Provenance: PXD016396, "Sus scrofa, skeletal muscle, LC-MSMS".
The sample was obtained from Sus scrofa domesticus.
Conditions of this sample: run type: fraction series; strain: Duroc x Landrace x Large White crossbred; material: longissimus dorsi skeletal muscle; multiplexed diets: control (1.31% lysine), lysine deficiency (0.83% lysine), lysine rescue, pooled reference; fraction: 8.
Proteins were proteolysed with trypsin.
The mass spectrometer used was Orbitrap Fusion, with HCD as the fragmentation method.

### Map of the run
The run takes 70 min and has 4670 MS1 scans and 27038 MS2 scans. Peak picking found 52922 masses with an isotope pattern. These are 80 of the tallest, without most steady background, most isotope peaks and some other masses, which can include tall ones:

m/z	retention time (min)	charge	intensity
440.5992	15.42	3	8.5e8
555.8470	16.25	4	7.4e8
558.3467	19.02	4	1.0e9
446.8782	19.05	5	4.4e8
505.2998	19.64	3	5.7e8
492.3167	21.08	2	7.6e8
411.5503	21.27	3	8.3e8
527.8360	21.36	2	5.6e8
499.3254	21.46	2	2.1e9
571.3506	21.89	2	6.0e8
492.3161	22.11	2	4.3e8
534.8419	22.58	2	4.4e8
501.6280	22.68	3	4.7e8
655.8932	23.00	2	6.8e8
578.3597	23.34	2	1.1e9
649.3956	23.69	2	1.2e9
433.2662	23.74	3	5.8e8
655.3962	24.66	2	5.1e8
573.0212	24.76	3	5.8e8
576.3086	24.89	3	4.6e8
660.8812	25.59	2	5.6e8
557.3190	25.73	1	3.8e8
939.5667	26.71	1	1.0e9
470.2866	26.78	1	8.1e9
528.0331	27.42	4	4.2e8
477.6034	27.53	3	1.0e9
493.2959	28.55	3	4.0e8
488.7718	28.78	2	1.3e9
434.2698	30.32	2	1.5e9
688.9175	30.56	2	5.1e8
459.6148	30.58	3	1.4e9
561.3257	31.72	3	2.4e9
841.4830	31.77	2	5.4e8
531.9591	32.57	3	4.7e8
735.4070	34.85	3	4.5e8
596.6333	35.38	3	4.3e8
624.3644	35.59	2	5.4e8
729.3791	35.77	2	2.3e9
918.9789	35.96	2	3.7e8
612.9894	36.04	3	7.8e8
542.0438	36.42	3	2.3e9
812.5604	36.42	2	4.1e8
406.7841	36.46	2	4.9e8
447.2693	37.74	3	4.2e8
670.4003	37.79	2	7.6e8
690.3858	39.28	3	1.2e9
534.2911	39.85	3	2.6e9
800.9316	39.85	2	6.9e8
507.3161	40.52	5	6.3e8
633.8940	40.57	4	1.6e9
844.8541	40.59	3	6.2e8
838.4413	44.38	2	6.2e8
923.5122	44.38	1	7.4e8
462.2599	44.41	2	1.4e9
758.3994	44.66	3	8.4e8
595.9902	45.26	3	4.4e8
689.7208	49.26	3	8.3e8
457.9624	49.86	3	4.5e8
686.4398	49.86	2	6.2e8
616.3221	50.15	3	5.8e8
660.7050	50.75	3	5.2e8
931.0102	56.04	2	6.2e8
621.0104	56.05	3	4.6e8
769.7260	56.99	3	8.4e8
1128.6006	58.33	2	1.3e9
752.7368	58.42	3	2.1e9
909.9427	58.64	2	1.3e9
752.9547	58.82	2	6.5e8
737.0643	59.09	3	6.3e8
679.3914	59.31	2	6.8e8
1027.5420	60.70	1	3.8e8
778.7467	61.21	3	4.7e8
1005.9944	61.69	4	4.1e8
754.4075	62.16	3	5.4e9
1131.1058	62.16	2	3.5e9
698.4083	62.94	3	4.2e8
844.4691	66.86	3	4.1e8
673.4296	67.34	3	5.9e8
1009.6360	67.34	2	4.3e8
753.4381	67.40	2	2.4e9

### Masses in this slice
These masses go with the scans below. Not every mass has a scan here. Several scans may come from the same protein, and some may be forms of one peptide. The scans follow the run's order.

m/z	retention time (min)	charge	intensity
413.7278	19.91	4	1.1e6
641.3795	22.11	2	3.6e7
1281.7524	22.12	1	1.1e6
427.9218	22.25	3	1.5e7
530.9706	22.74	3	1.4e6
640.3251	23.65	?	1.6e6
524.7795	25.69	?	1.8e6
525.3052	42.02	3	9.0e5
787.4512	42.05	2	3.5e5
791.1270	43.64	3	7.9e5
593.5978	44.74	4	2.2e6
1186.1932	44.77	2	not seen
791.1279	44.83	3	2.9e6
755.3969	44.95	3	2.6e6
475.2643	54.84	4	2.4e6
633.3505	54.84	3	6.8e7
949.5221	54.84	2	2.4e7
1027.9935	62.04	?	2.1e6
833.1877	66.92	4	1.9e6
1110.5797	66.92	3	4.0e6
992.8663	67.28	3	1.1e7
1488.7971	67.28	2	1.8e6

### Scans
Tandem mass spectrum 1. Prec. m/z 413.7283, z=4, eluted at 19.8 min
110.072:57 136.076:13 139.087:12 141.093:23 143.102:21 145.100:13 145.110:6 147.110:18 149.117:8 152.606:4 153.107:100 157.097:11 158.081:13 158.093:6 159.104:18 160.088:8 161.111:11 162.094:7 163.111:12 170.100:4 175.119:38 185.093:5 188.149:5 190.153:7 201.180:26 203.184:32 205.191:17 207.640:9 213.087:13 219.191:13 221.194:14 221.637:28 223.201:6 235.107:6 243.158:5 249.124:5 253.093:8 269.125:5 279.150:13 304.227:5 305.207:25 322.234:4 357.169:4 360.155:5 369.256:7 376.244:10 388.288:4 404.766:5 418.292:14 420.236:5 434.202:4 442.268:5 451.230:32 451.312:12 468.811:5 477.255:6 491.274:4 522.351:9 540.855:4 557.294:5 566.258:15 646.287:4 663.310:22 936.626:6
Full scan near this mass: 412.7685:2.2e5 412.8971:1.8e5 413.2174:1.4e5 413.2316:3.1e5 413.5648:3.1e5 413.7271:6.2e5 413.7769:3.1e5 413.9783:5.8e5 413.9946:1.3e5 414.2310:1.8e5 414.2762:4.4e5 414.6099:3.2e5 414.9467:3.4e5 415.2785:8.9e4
What each peak is: 175.119 -> y1 +R, 451.230 -> y3 +FE, 566.258 -> y4 +D, 663.310 -> y5 +P, 442.268 -> b1 +[iTRAQ8plex]-H, 221.637 -> b1²⁺, 557.294 -> b2 +D, 279.150 -> b2²⁺, 158.093 -> y1-NH3, 434.202 -> y3-NH3, 646.287 -> y5-NH3, 360.155 -> internal PDF, 110.072 -> imm(H)
Rank 1: [iTRAQ8plex]-HDK[iTRAQ8plex]PDFER, probability 0.99
Protein: Titin (A0A480SN35)

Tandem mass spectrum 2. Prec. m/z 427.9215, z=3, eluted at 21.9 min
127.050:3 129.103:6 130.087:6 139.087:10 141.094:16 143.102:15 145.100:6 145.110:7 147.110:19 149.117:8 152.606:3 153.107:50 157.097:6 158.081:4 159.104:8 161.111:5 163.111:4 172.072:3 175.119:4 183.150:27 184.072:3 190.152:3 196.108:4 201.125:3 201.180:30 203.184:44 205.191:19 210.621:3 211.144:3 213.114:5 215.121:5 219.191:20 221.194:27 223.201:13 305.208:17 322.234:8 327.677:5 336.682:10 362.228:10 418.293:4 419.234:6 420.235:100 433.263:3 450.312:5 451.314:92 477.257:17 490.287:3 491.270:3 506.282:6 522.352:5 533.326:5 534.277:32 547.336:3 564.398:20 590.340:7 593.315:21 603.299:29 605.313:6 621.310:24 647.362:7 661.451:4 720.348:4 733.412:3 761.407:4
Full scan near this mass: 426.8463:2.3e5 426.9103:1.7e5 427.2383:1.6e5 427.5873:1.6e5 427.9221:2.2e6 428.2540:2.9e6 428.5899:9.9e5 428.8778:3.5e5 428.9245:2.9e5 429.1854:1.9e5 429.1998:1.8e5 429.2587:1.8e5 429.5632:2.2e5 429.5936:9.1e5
What each peak is: 451.314 -> y1 +K[iTRAQ8plex], 564.398 -> y2 +I, 661.451 -> y3 +P, 420.235 -> b1 +[iTRAQ8plex]-D, 477.257 -> b2 +G, 534.277 -> b3 +G, 621.310 -> b4 +S, 603.299 -> b4-H2O, 506.282 -> a3, 593.315 -> a4, 305.208 -> cleaved tag
Rank 1: [iTRAQ8plex]-DGGSPIK[iTRAQ8plex], probability 0.99
Protein: Titin (A0A480SN35)

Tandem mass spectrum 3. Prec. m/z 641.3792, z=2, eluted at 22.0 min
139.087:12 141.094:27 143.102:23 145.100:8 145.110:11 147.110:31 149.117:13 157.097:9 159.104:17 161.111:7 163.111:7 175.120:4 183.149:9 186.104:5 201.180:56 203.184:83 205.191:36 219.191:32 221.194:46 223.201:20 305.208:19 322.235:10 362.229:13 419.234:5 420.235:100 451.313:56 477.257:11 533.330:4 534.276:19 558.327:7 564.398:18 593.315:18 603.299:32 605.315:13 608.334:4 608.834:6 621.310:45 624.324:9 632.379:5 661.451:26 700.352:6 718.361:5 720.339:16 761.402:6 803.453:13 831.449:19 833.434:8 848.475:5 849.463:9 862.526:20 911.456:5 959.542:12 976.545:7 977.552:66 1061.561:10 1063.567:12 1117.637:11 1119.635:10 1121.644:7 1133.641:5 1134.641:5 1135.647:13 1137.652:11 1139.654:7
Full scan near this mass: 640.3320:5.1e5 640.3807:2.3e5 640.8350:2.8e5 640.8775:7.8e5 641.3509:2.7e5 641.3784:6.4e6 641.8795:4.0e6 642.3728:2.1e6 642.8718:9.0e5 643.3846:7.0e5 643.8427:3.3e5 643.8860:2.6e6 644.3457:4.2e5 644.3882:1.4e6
Same neutral mass as scan 2, in a different charge state and at about the same time. Shared peaks include scan 2's b1, b2, b3, b4, y1, y2 and y3.
What each peak is: 451.313 -> y1 +K[iTRAQ8plex], 564.398 -> y2 +I, 661.451 -> y3 +P, 862.526 -> y6 +GGS, 420.235 -> b1 +[iTRAQ8plex]-D, 477.257 -> b2 +G, 534.276 -> b3 +G, 621.310 -> b4 +S, 718.361 -> b5 +P, 831.449 -> b6 +I, 603.299 -> b4-H2O, 700.352 -> b5-H2O, 593.315 -> a4, 803.453 -> a6, 632.379 -> prec-H2O²⁺, 305.208 -> cleaved tag
Rank 1: [iTRAQ8plex]-DGGSPIK[iTRAQ8plex], probability 0.99
Protein: Titin (A0A480SN35)

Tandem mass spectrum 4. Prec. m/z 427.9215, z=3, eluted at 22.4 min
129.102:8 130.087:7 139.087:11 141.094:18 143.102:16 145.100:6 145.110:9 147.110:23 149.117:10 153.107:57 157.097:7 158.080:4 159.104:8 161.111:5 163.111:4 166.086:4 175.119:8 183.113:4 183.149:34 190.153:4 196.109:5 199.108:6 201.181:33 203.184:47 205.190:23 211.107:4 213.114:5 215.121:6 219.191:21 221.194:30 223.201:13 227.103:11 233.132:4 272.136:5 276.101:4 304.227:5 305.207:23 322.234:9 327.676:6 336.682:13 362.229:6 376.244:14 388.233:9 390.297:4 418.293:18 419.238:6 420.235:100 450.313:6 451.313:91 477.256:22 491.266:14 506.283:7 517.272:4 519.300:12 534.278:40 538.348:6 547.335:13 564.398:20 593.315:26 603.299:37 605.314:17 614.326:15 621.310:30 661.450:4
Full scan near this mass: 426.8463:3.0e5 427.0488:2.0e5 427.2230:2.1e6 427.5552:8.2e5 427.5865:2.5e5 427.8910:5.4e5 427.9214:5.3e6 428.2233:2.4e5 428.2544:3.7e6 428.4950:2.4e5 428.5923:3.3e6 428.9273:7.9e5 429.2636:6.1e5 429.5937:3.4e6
The same precursor as scan 2 and at about the same time. Shared peaks include scan 2's b1, b2, b3, b4, y1, y2 and y3.
What each peak is: 451.313 -> y1 +K[iTRAQ8plex], 564.398 -> y2 +I, 661.450 -> y3 +P, 420.235 -> b1 +[iTRAQ8plex]-D, 477.256 -> b2 +G, 534.278 -> b3 +G, 621.310 -> b4 +S, 603.299 -> b4-H2O, 506.283 -> a3, 593.315 -> a4, 305.207 -> cleaved tag
Rank 1: [iTRAQ8plex]-DGGSPIK[iTRAQ8plex], probability 0.99
Protein: Titin (A0A480SN35)

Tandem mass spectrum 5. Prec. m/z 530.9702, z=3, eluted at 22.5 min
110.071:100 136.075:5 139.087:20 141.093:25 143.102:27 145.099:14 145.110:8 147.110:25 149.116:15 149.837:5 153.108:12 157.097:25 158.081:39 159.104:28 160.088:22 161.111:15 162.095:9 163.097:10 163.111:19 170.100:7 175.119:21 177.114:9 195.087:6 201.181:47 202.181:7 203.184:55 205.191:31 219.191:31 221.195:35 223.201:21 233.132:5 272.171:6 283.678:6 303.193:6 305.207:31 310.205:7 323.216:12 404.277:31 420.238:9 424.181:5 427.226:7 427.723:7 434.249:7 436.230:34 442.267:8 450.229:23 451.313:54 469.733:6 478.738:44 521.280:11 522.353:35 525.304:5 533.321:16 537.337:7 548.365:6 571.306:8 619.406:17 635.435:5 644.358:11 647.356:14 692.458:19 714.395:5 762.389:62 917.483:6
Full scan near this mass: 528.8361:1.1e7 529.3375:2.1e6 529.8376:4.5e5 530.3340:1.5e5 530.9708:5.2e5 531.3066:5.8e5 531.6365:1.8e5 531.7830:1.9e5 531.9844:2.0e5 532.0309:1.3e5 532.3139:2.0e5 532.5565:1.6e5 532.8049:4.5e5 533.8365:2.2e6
What each peak is: 451.313 -> y1 +K[iTRAQ8plex], 522.353 -> y2 +A, 635.435 -> y3 +I, 692.458 -> y4 +G, 404.277 -> b1 +[iTRAQ8plex]-V, 533.321 -> b2 +E, 647.356 -> b3 +N, 762.389 -> b4 +D, 450.229 -> b5²⁺ +H, 478.738 -> b6²⁺ +G, 521.280 -> y7-NH3²⁺, 469.733 -> b6-H2O²⁺, 110.071 -> imm(H)
Rank 1: [iTRAQ8plex]-VENDHGIAK[iTRAQ8plex], probability 0.99
Protein: Titin (A0A480SN35)

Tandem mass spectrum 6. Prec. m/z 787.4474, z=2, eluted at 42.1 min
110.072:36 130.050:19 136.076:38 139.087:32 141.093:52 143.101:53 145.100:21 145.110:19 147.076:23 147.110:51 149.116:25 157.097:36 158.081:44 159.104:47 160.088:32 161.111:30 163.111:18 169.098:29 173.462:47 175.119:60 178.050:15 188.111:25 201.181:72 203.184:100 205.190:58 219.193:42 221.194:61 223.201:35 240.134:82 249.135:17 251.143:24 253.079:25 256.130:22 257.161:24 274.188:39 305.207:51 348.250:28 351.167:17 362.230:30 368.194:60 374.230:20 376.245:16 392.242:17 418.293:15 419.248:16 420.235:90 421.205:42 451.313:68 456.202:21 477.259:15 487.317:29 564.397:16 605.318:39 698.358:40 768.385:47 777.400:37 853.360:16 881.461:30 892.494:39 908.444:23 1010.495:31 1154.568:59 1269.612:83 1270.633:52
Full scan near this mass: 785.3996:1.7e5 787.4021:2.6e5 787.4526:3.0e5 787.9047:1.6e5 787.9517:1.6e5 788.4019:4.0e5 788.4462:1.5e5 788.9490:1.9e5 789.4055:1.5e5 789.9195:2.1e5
What each peak is: 451.313 -> y1 +K[iTRAQ8plex], 564.397 -> y2 +L, 362.230 -> b1 +[iTRAQ8plex]-G, 419.248 -> b2 +G, 605.318 -> b4 +GE, 768.385 -> b5 +Y, 881.461 -> b6 +I, 1010.495 -> b7 +E, 136.076 -> imm(Y)
Rank 1: [iTRAQ8plex]-GGGEYIELK[iTRAQ8plex], probability 0.90
Protein: Titin (A0A480SN35)

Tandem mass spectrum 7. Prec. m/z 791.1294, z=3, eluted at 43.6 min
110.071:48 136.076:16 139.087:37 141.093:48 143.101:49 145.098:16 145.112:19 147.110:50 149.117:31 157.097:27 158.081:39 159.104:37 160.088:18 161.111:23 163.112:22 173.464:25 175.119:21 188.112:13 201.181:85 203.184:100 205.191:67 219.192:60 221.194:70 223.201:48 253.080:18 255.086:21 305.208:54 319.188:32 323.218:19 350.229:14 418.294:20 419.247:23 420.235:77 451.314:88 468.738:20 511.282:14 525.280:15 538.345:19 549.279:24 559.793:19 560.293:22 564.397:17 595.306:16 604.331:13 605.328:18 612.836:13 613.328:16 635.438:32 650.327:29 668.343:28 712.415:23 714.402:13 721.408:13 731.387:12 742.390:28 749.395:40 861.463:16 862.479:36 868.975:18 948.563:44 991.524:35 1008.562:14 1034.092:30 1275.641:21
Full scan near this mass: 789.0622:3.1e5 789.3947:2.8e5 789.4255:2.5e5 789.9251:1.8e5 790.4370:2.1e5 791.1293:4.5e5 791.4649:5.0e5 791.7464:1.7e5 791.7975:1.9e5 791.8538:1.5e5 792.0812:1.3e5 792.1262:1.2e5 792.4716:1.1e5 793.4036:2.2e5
What each peak is: 451.314 -> y1 +K[iTRAQ8plex], 564.397 -> y2 +L, 635.438 -> y3 +A, 948.563 -> y6 +PTD, 420.235 -> b1 +[iTRAQ8plex]-N[Deamidated], 549.279 -> b2 +E, 650.327 -> b3 +T, 749.395 -> b4 +V, 862.479 -> b5 +I, 991.524 -> b6 +E, 712.415 -> b7²⁺ +K[iTRAQ8plex], 868.975 -> b10²⁺ +PTD, 731.387 -> b4-H2O
Rank 1: [iTRAQ8plex]-N[Deamidated]ETVIEK[iTRAQ8plex]PTDALK[iTRAQ8plex], probability 0.99
Protein: Titin (A0A480SN35)

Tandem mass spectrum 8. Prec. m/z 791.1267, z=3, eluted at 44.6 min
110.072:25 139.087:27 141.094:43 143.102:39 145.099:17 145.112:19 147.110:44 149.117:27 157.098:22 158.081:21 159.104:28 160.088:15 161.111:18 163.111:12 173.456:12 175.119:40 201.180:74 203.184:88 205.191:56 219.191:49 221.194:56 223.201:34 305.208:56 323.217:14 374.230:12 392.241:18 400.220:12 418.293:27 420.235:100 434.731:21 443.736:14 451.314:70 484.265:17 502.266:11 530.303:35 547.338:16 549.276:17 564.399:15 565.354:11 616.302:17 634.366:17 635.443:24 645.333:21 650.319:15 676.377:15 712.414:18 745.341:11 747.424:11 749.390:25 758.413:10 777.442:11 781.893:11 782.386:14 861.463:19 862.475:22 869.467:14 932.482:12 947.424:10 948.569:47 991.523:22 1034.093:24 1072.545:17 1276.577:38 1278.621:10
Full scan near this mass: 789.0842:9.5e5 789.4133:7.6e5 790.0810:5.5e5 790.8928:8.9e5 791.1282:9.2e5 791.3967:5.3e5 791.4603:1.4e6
Same precursor as scan 7. Recurring here: that scan's b4, b5, b6, b7²⁺, y1, y2, y3 and y6.
What each peak is: 451.314 -> y1 +K[iTRAQ8plex], 564.399 -> y2 +L, 635.443 -> y3 +A, 948.569 -> y6 +PTD, 420.235 -> b1 +[iTRAQ8plex]-N[Deamidated], 549.276 -> b2 +E, 650.319 -> b3 +T, 749.390 -> b4 +V, 862.475 -> b5 +I, 991.523 -> b6 +E, 712.414 -> b7²⁺ +K[iTRAQ8plex], 392.241 -> a1, 305.208 -> cleaved tag
Rank 1: [iTRAQ8plex]-N[Deamidated]ETVIEK[iTRAQ8plex]PTDALK[iTRAQ8plex], probability 0.99
Protein: Titin (A0A480SN35)

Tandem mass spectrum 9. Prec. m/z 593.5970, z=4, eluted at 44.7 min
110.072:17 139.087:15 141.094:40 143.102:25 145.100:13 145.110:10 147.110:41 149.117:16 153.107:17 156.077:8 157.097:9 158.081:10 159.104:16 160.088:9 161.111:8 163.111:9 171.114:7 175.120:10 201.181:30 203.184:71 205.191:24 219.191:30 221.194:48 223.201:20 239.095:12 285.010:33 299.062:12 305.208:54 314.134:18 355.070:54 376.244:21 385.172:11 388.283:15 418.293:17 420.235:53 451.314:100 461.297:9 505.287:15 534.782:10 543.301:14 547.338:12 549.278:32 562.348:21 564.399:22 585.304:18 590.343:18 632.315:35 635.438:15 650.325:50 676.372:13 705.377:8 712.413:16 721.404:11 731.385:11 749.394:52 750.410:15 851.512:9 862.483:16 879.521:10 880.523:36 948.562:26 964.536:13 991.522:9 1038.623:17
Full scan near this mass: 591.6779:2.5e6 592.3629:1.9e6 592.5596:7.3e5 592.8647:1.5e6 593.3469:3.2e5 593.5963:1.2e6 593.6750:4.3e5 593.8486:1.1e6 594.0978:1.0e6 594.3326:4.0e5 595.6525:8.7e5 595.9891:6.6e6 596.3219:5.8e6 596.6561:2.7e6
Same neutral mass as scan 8, at another charge and at about the same time. Shared peaks include that scan's b4, b5, b6, b7²⁺, y1, y2, y3 and y6.
What each peak is: 451.314 -> y1 +K[iTRAQ8plex], 564.399 -> y2 +L, 635.438 -> y3 +A, 851.512 -> y5 +TD, 948.562 -> y6 +P, 420.235 -> b1 +[iTRAQ8plex]-N[Deamidated], 549.278 -> b2 +E, 650.325 -> b3 +T, 749.394 -> b4 +V, 862.483 -> b5 +I, 991.522 -> b6 +E, 712.413 -> b7²⁺ +K[iTRAQ8plex], 632.315 -> b3-H2O, 731.385 -> b4-H2O, 721.404 -> a4, 314.134 -> internal PTD, 385.172 -> internal PTDA
Rank 1: [iTRAQ8plex]-N[Deamidated]ETVIEK[iTRAQ8plex]PTDALK[iTRAQ8plex], probability 0.99
Protein: Titin (A0A480SN35)

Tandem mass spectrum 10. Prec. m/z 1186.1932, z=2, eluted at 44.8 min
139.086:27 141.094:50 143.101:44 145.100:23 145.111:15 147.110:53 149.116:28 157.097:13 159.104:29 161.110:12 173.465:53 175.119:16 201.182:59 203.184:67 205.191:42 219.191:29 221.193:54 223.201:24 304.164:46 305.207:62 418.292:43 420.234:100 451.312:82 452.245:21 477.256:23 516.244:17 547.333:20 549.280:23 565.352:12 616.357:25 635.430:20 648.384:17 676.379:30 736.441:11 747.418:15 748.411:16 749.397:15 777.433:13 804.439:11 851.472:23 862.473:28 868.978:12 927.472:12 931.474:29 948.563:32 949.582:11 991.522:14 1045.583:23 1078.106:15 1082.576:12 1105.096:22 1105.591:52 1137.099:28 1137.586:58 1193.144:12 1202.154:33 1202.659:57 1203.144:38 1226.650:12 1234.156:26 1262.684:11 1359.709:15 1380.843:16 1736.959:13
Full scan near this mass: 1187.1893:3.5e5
The same neutral mass as scan 7, at another charge. The peaks in common include scan 7's b2, b4, b5, b6, b10²⁺, y1, y3 and y6.
What each peak is: 451.312 -> y1 +K[iTRAQ8plex], 635.430 -> y3 +AL, 948.563 -> y6 +PTD, 1380.843 -> y7 +K[iTRAQ8plex], 420.234 -> b1 +[iTRAQ8plex]-N[Deamidated], 549.280 -> b2 +E, 749.397 -> b4 +TV, 862.473 -> b5 +I, 991.522 -> b6 +E, 1736.959 -> b10, 868.978 -> b10²⁺
Rank 1: [iTRAQ8plex]-N[Deamidated]ETVIEK[iTRAQ8plex]PTDALK[iTRAQ8plex], probability 0.99
Protein: Titin (A0A480SN35)

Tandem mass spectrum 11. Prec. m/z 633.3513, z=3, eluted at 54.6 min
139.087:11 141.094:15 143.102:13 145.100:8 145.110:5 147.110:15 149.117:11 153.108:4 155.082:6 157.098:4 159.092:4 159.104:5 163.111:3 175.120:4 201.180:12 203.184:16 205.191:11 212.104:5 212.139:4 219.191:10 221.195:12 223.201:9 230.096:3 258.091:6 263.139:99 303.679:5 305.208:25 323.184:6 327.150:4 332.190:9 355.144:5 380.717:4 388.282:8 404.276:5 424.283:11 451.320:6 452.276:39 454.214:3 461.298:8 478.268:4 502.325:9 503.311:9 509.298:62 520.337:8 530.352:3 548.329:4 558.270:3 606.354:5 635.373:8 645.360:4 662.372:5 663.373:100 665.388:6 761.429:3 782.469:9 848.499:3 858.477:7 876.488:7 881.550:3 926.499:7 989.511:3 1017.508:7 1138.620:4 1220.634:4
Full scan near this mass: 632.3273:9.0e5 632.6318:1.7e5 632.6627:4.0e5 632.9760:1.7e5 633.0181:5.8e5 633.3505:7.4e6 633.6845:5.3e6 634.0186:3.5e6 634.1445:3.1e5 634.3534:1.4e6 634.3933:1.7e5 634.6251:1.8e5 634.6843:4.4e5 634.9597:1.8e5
What each peak is: 263.139 -> y2 +PF, 782.469 -> y4 +SK[iTRAQ8plex], 881.550 -> y5 +V, 1138.620 -> y7 +PC[Carbamidomethyl], 452.276 -> b1 +[iTRAQ8plex]-F, 509.298 -> b2 +G, 606.354 -> b3 +P, 663.373 -> b4 +G, 1017.508 -> b7 +PPC[Carbamidomethyl], 645.360 -> b4-H2O, 858.477 -> b11-NH3²⁺, 424.283 -> a1, 989.511 -> a7, 155.082 -> internal GP, 212.104 -> internal GPG, 230.096 -> internal PC[Carbamidomethyl]-CO, 258.091 -> internal PC[Carbamidomethyl], 355.144 -> internal PPC[Carbamidomethyl], 454.214 -> internal PPC[Carbamidomethyl]V, 502.325 -> internal SK[iTRAQ8plex]-H2O, 520.337 -> internal SK[iTRAQ8plex], 876.488 -> internal PC[Carbamidomethyl]VSK[iTRAQ8plex]
Rank 1: [iTRAQ8plex]-FGPGPPC[Carbamidomethyl]VSK[iTRAQ8plex]PF, probability 0.99
Protein: Titin (A0A480SN35)

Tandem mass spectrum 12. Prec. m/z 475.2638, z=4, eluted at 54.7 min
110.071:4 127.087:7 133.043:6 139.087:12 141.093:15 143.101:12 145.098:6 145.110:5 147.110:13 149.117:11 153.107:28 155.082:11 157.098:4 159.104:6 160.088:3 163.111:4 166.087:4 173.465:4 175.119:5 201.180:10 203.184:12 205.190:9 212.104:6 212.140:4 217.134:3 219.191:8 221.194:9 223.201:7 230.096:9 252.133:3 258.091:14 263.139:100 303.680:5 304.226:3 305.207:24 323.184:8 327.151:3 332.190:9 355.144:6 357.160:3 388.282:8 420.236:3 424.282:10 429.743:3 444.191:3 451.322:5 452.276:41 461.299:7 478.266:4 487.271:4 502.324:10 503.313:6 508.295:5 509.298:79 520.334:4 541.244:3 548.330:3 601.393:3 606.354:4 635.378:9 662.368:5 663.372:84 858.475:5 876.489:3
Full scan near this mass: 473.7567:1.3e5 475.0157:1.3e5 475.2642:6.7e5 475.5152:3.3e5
The same neutral mass as scan 11, in a different charge state and at about the same time. The peaks in common include that scan's b1, b2, b3, b4 and y2.
What each peak is: 166.087 -> y1 +F, 263.139 -> y2 +P, 452.276 -> b1 +[iTRAQ8plex]-F, 509.298 -> b2 +G, 606.354 -> b3 +P, 663.372 -> b4 +G, 858.475 -> b11-NH3²⁺, 424.282 -> a1, 635.378 -> a4, 127.087 -> internal GP-CO, 155.082 -> internal GP, 212.104 -> internal GPG, 230.096 -> internal PC[Carbamidomethyl]-CO, 252.133 -> internal PGP, 258.091 -> internal PC[Carbamidomethyl], 355.144 -> internal PPC[Carbamidomethyl], 357.160 -> internal PC[Carbamidomethyl]V, 444.191 -> internal PC[Carbamidomethyl]VS, 502.324 -> internal SK[iTRAQ8plex]-H2O, 520.334 -> internal SK[iTRAQ8plex], 541.244 -> internal PPC[Carbamidomethyl]VS, 876.489 -> internal PC[Carbamidomethyl]VSK[iTRAQ8plex], 133.043 -> imm(C(cam))
Rank 1: [iTRAQ8plex]-FGPGPPC[Carbamidomethyl]VSK[iTRAQ8plex]PF, probability 0.99
Protein: Titin (A0A480SN35)

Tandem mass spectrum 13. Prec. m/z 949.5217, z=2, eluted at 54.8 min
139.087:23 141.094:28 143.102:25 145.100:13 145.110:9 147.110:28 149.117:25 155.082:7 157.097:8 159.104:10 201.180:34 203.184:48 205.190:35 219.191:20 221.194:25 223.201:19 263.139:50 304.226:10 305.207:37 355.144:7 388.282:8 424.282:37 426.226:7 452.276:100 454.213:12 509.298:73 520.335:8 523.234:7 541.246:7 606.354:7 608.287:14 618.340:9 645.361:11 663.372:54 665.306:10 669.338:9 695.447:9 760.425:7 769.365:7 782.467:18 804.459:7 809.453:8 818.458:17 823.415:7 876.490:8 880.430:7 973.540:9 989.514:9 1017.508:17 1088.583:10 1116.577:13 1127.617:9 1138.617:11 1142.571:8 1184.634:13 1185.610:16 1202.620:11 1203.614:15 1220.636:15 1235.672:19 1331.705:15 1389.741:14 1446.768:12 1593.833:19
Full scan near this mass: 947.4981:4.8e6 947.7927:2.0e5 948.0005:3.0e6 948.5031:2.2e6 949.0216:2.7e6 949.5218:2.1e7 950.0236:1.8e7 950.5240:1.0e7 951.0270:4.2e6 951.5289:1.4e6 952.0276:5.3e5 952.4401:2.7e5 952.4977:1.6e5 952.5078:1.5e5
Same neutral mass as scan 12, in a different charge state and at about the same time. The peaks in common include that scan's b1, b2, b3, b4 and y2.
What each peak is: 263.139 -> y2 +PF, 782.467 -> y4 +SK[iTRAQ8plex], 1138.617 -> y7 +PC[Carbamidomethyl]V, 1235.672 -> y8 +P, 618.340 -> y8²⁺, 1389.741 -> y10 +PG, 1446.768 -> y11 +G, 452.276 -> b1 +[iTRAQ8plex]-F, 509.298 -> b2 +G, 606.354 -> b3 +P, 663.372 -> b4 +G, 760.425 -> b5 +P, 1017.508 -> b7 +PC[Carbamidomethyl], 1116.577 -> b8 +V, 1203.614 -> b9 +S, 818.458 -> b10²⁺ +K[iTRAQ8plex], 645.361 -> b4-H2O, 1185.610 -> b9-H2O, 809.453 -> b10-H2O²⁺, 424.282 -> a1, 989.514 -> a7, 1088.583 -> a8, 155.082 -> internal GP, 355.144 -> internal PPC[Carbamidomethyl], 454.213 -> internal PPC[Carbamidomethyl]V, 520.335 -> internal SK[iTRAQ8plex], 541.246 -> internal PPC[Carbamidomethyl]VS, 608.287 -> internal PGPPC[Carbamidomethyl]V, 876.490 -> internal PC[Carbamidomethyl]VSK[iTRAQ8plex], 973.540 -> internal PPC[Carbamidomethyl]VSK[iTRAQ8plex]
Rank 1: [iTRAQ8plex]-FGPGPPC[Carbamidomethyl]VSK[iTRAQ8plex]PF, probability 0.99
Protein: Titin (A0A480SN35)

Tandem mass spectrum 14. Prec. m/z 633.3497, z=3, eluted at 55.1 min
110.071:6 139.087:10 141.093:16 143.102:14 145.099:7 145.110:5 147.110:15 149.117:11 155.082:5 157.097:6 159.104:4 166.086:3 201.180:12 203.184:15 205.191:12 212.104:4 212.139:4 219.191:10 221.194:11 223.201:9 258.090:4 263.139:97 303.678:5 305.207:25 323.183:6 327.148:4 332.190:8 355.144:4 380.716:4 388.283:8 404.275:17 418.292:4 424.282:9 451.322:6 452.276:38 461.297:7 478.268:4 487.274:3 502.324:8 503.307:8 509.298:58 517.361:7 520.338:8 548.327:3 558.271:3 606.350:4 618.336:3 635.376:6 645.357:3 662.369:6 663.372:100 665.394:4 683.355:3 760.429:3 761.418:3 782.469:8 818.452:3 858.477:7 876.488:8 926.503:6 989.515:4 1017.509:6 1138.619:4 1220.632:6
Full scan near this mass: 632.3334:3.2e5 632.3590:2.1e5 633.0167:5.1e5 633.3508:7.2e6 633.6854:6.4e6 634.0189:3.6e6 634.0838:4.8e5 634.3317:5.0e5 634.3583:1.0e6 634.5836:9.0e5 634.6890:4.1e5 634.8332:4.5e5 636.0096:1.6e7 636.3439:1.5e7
The same neutral mass as scan 12, at another charge and at about the same time. The peaks in common include scan 12's b1, b2, b3, b4, y1 and y2.
What each peak is: 166.086 -> y1 +F, 263.139 -> y2 +P, 782.469 -> y4 +SK[iTRAQ8plex], 1138.619 -> y7 +PC[Carbamidomethyl]V, 618.336 -> y8²⁺ +P, 452.276 -> b1 +[iTRAQ8plex]-F, 509.298 -> b2 +G, 606.350 -> b3 +P, 663.372 -> b4 +G, 760.429 -> b5 +P, 1017.509 -> b7 +PC[Carbamidomethyl], 818.452 -> b10²⁺ +VSK[iTRAQ8plex], 645.357 -> b4-H2O, 858.477 -> b11-NH3²⁺, 424.282 -> a1, 635.376 -> a4, 989.515 -> a7, 155.082 -> internal GP, 212.104 -> internal GPG, 258.090 -> internal PC[Carbamidomethyl], 355.144 -> internal PPC[Carbamidomethyl], 502.324 -> internal SK[iTRAQ8plex]-H2O, 520.338 -> internal SK[iTRAQ8plex], 876.488 -> internal PC[Carbamidomethyl]VSK[iTRAQ8plex]
Rank 1: [iTRAQ8plex]-FGPGPPC[Carbamidomethyl]VSK[iTRAQ8plex]PF, probability 0.99
Protein: Titin (A0A480SN35)

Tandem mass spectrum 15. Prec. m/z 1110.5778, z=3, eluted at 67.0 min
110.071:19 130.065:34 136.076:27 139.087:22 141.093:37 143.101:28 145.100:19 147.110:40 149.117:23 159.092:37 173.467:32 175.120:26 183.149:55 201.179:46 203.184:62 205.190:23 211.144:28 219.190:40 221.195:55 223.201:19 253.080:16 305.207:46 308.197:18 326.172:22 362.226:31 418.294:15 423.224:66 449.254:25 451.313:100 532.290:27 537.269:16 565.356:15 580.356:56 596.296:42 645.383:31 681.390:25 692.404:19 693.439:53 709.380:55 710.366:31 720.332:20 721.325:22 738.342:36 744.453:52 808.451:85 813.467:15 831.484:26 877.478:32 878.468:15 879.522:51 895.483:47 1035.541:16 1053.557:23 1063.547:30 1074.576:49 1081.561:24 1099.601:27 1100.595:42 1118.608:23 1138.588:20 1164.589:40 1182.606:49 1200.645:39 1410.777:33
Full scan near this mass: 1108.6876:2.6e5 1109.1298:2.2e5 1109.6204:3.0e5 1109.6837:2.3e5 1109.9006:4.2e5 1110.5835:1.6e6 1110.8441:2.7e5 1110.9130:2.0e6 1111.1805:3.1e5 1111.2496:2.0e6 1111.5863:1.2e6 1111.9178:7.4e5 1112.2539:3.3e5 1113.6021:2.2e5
What each peak is: 451.313 -> y1 +K[iTRAQ8plex], 580.356 -> y2 +E, 693.439 -> y3 +L, 879.522 -> y4 +W, 1099.601 -> y6 +GY, 1200.645 -> y7 +T, 1410.777 -> y9 +PI, 1074.576 -> y17²⁺, 362.226 -> b1 +[iTRAQ8plex]-G, 596.296 -> b3 +SM[Oxidation], 709.380 -> b4 +L, 808.451 -> b5 +V, 895.483 -> b6 +S, 1081.561 -> b7 +W, 1182.606 -> b8 +T, 645.383 -> b4-CH4SO, 744.453 -> b5-CH4SO, 831.484 -> b6-CH4SO, 877.478 -> b6-H2O, 1063.547 -> b7-H2O, 1118.608 -> b8-CH4SO, 1164.589 -> b8-H2O, 681.390 -> a4, 1053.557 -> a7, 308.197 -> internal PPL, 136.076 -> imm(Y), 159.092 -> imm(W)
Rank 1: [iTRAQ8plex]-GSM[Oxidation]LVSWTPPLDNGGSPITGYWLEK[iTRAQ8plex], probability 0.99
Protein: Titin (A0A480SN35)

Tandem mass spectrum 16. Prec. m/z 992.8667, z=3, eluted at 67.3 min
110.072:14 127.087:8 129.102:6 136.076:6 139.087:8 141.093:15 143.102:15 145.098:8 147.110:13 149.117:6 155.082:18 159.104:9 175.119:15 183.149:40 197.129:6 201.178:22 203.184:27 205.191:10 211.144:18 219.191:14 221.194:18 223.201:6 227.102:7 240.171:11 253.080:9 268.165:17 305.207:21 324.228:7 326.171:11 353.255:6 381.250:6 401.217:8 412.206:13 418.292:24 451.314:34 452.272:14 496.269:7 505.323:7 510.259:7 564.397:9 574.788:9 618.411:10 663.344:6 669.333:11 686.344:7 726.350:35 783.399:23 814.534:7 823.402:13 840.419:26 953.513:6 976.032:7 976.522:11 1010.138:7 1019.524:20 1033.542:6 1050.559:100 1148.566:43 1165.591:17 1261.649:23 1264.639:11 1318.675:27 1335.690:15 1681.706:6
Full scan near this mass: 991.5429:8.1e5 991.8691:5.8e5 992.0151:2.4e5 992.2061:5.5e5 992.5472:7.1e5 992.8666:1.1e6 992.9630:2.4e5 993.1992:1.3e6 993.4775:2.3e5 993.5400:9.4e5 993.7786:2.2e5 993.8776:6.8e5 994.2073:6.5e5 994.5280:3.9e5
What each peak is: 175.119 -> y1 +R, 401.217 -> y3 +PE, 686.344 -> y6 +PTS, 783.399 -> y7 +P, 840.419 -> y8 +G, 953.513 -> y9 +L, 1050.559 -> y10 +P, 1165.591 -> y11 +D, 1264.639 -> y12 +V, 1335.690 -> y13 +A, 669.333 -> b3 +[iTRAQ8plex]-FGC[Carbamidomethyl], 726.350 -> b4 +G, 823.402 -> b5 +P, 1019.524 -> b7 +PV, 1148.566 -> b8 +E, 1261.649 -> b9 +I, 1318.675 -> b10 +G, 412.206 -> y8-NH3²⁺, 1033.542 -> y10-NH3, 574.788 -> y11-NH3²⁺, 127.087 -> internal GP-CO, 155.082 -> internal GP, 183.149 -> internal PI-CO, 197.129 -> internal PV, 211.144 -> internal PI, 227.102 -> internal PE, 268.165 -> internal IGP, 324.228 -> internal PIL, 326.171 -> internal PVE, 381.250 -> internal IGPI
Rank 1: [iTRAQ8plex]-FGC[Carbamidomethyl]GPPVEIGPILAVDPLGPPTSPER, probability 0.99
Protein: Titin (A0A480SN35)

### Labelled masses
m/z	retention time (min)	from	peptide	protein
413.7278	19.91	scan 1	[iTRAQ8plex]-HDK[iTRAQ8plex]PDFER	Titin (A0A480SN35)
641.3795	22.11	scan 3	[iTRAQ8plex]-DGGSPIK[iTRAQ8plex]	Titin (A0A480SN35)
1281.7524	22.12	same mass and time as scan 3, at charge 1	[iTRAQ8plex]-DGGSPIK[iTRAQ8plex]	Titin (A0A480SN35)
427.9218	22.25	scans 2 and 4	[iTRAQ8plex]-DGGSPIK[iTRAQ8plex]	Titin (A0A480SN35)
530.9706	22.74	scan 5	[iTRAQ8plex]-VENDHGIAK[iTRAQ8plex]	Titin (A0A480SN35)
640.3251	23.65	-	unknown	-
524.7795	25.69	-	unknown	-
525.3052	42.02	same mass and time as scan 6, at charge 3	[iTRAQ8plex]-GGGEYIELK[iTRAQ8plex]	Titin (A0A480SN35)
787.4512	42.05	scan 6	[iTRAQ8plex]-GGGEYIELK[iTRAQ8plex]	Titin (A0A480SN35)
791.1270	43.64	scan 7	[iTRAQ8plex]-N[Deamidated]ETVIEK[iTRAQ8plex]PTDALK[iTRAQ8plex]	Titin (A0A480SN35)
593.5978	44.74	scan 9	[iTRAQ8plex]-N[Deamidated]ETVIEK[iTRAQ8plex]PTDALK[iTRAQ8plex]	Titin (A0A480SN35)
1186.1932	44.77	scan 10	[iTRAQ8plex]-N[Deamidated]ETVIEK[iTRAQ8plex]PTDALK[iTRAQ8plex]	Titin (A0A480SN35)
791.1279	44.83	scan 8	[iTRAQ8plex]-N[Deamidated]ETVIEK[iTRAQ8plex]PTDALK[iTRAQ8plex]	Titin (A0A480SN35)
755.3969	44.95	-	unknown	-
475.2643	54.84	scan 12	[iTRAQ8plex]-FGPGPPC[Carbamidomethyl]VSK[iTRAQ8plex]PF	Titin (A0A480SN35)
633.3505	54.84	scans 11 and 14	[iTRAQ8plex]-FGPGPPC[Carbamidomethyl]VSK[iTRAQ8plex]PF	Titin (A0A480SN35)
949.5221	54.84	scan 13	[iTRAQ8plex]-FGPGPPC[Carbamidomethyl]VSK[iTRAQ8plex]PF	Titin (A0A480SN35)
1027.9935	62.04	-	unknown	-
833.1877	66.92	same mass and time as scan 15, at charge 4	[iTRAQ8plex]-GSM[Oxidation]LVSWTPPLDNGGSPITGYWLEK[iTRAQ8plex]	Titin (A0A480SN35)
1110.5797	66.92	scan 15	[iTRAQ8plex]-GSM[Oxidation]LVSWTPPLDNGGSPITGYWLEK[iTRAQ8plex]	Titin (A0A480SN35)
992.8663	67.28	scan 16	[iTRAQ8plex]-FGC[Carbamidomethyl]GPPVEIGPILAVDPLGPPTSPER	Titin (A0A480SN35)
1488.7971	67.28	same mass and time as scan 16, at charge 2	[iTRAQ8plex]-FGC[Carbamidomethyl]GPPVEIGPILAVDPLGPPTSPER	Titin (A0A480SN35)

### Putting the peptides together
- Scans 1, 2, 3, 4, 5, 6, 7, 8, 9, 10, 11, 12, 13, 14, 15 and 16: 8 peptides of Titin (A0A480SN35). These scans cover residues 9335-9343, 9558-9566, 9658-9669, 10050-10075, 10111-10118, 10210-10222, 10388-10412 and 10506-10512 of its 28113 residues.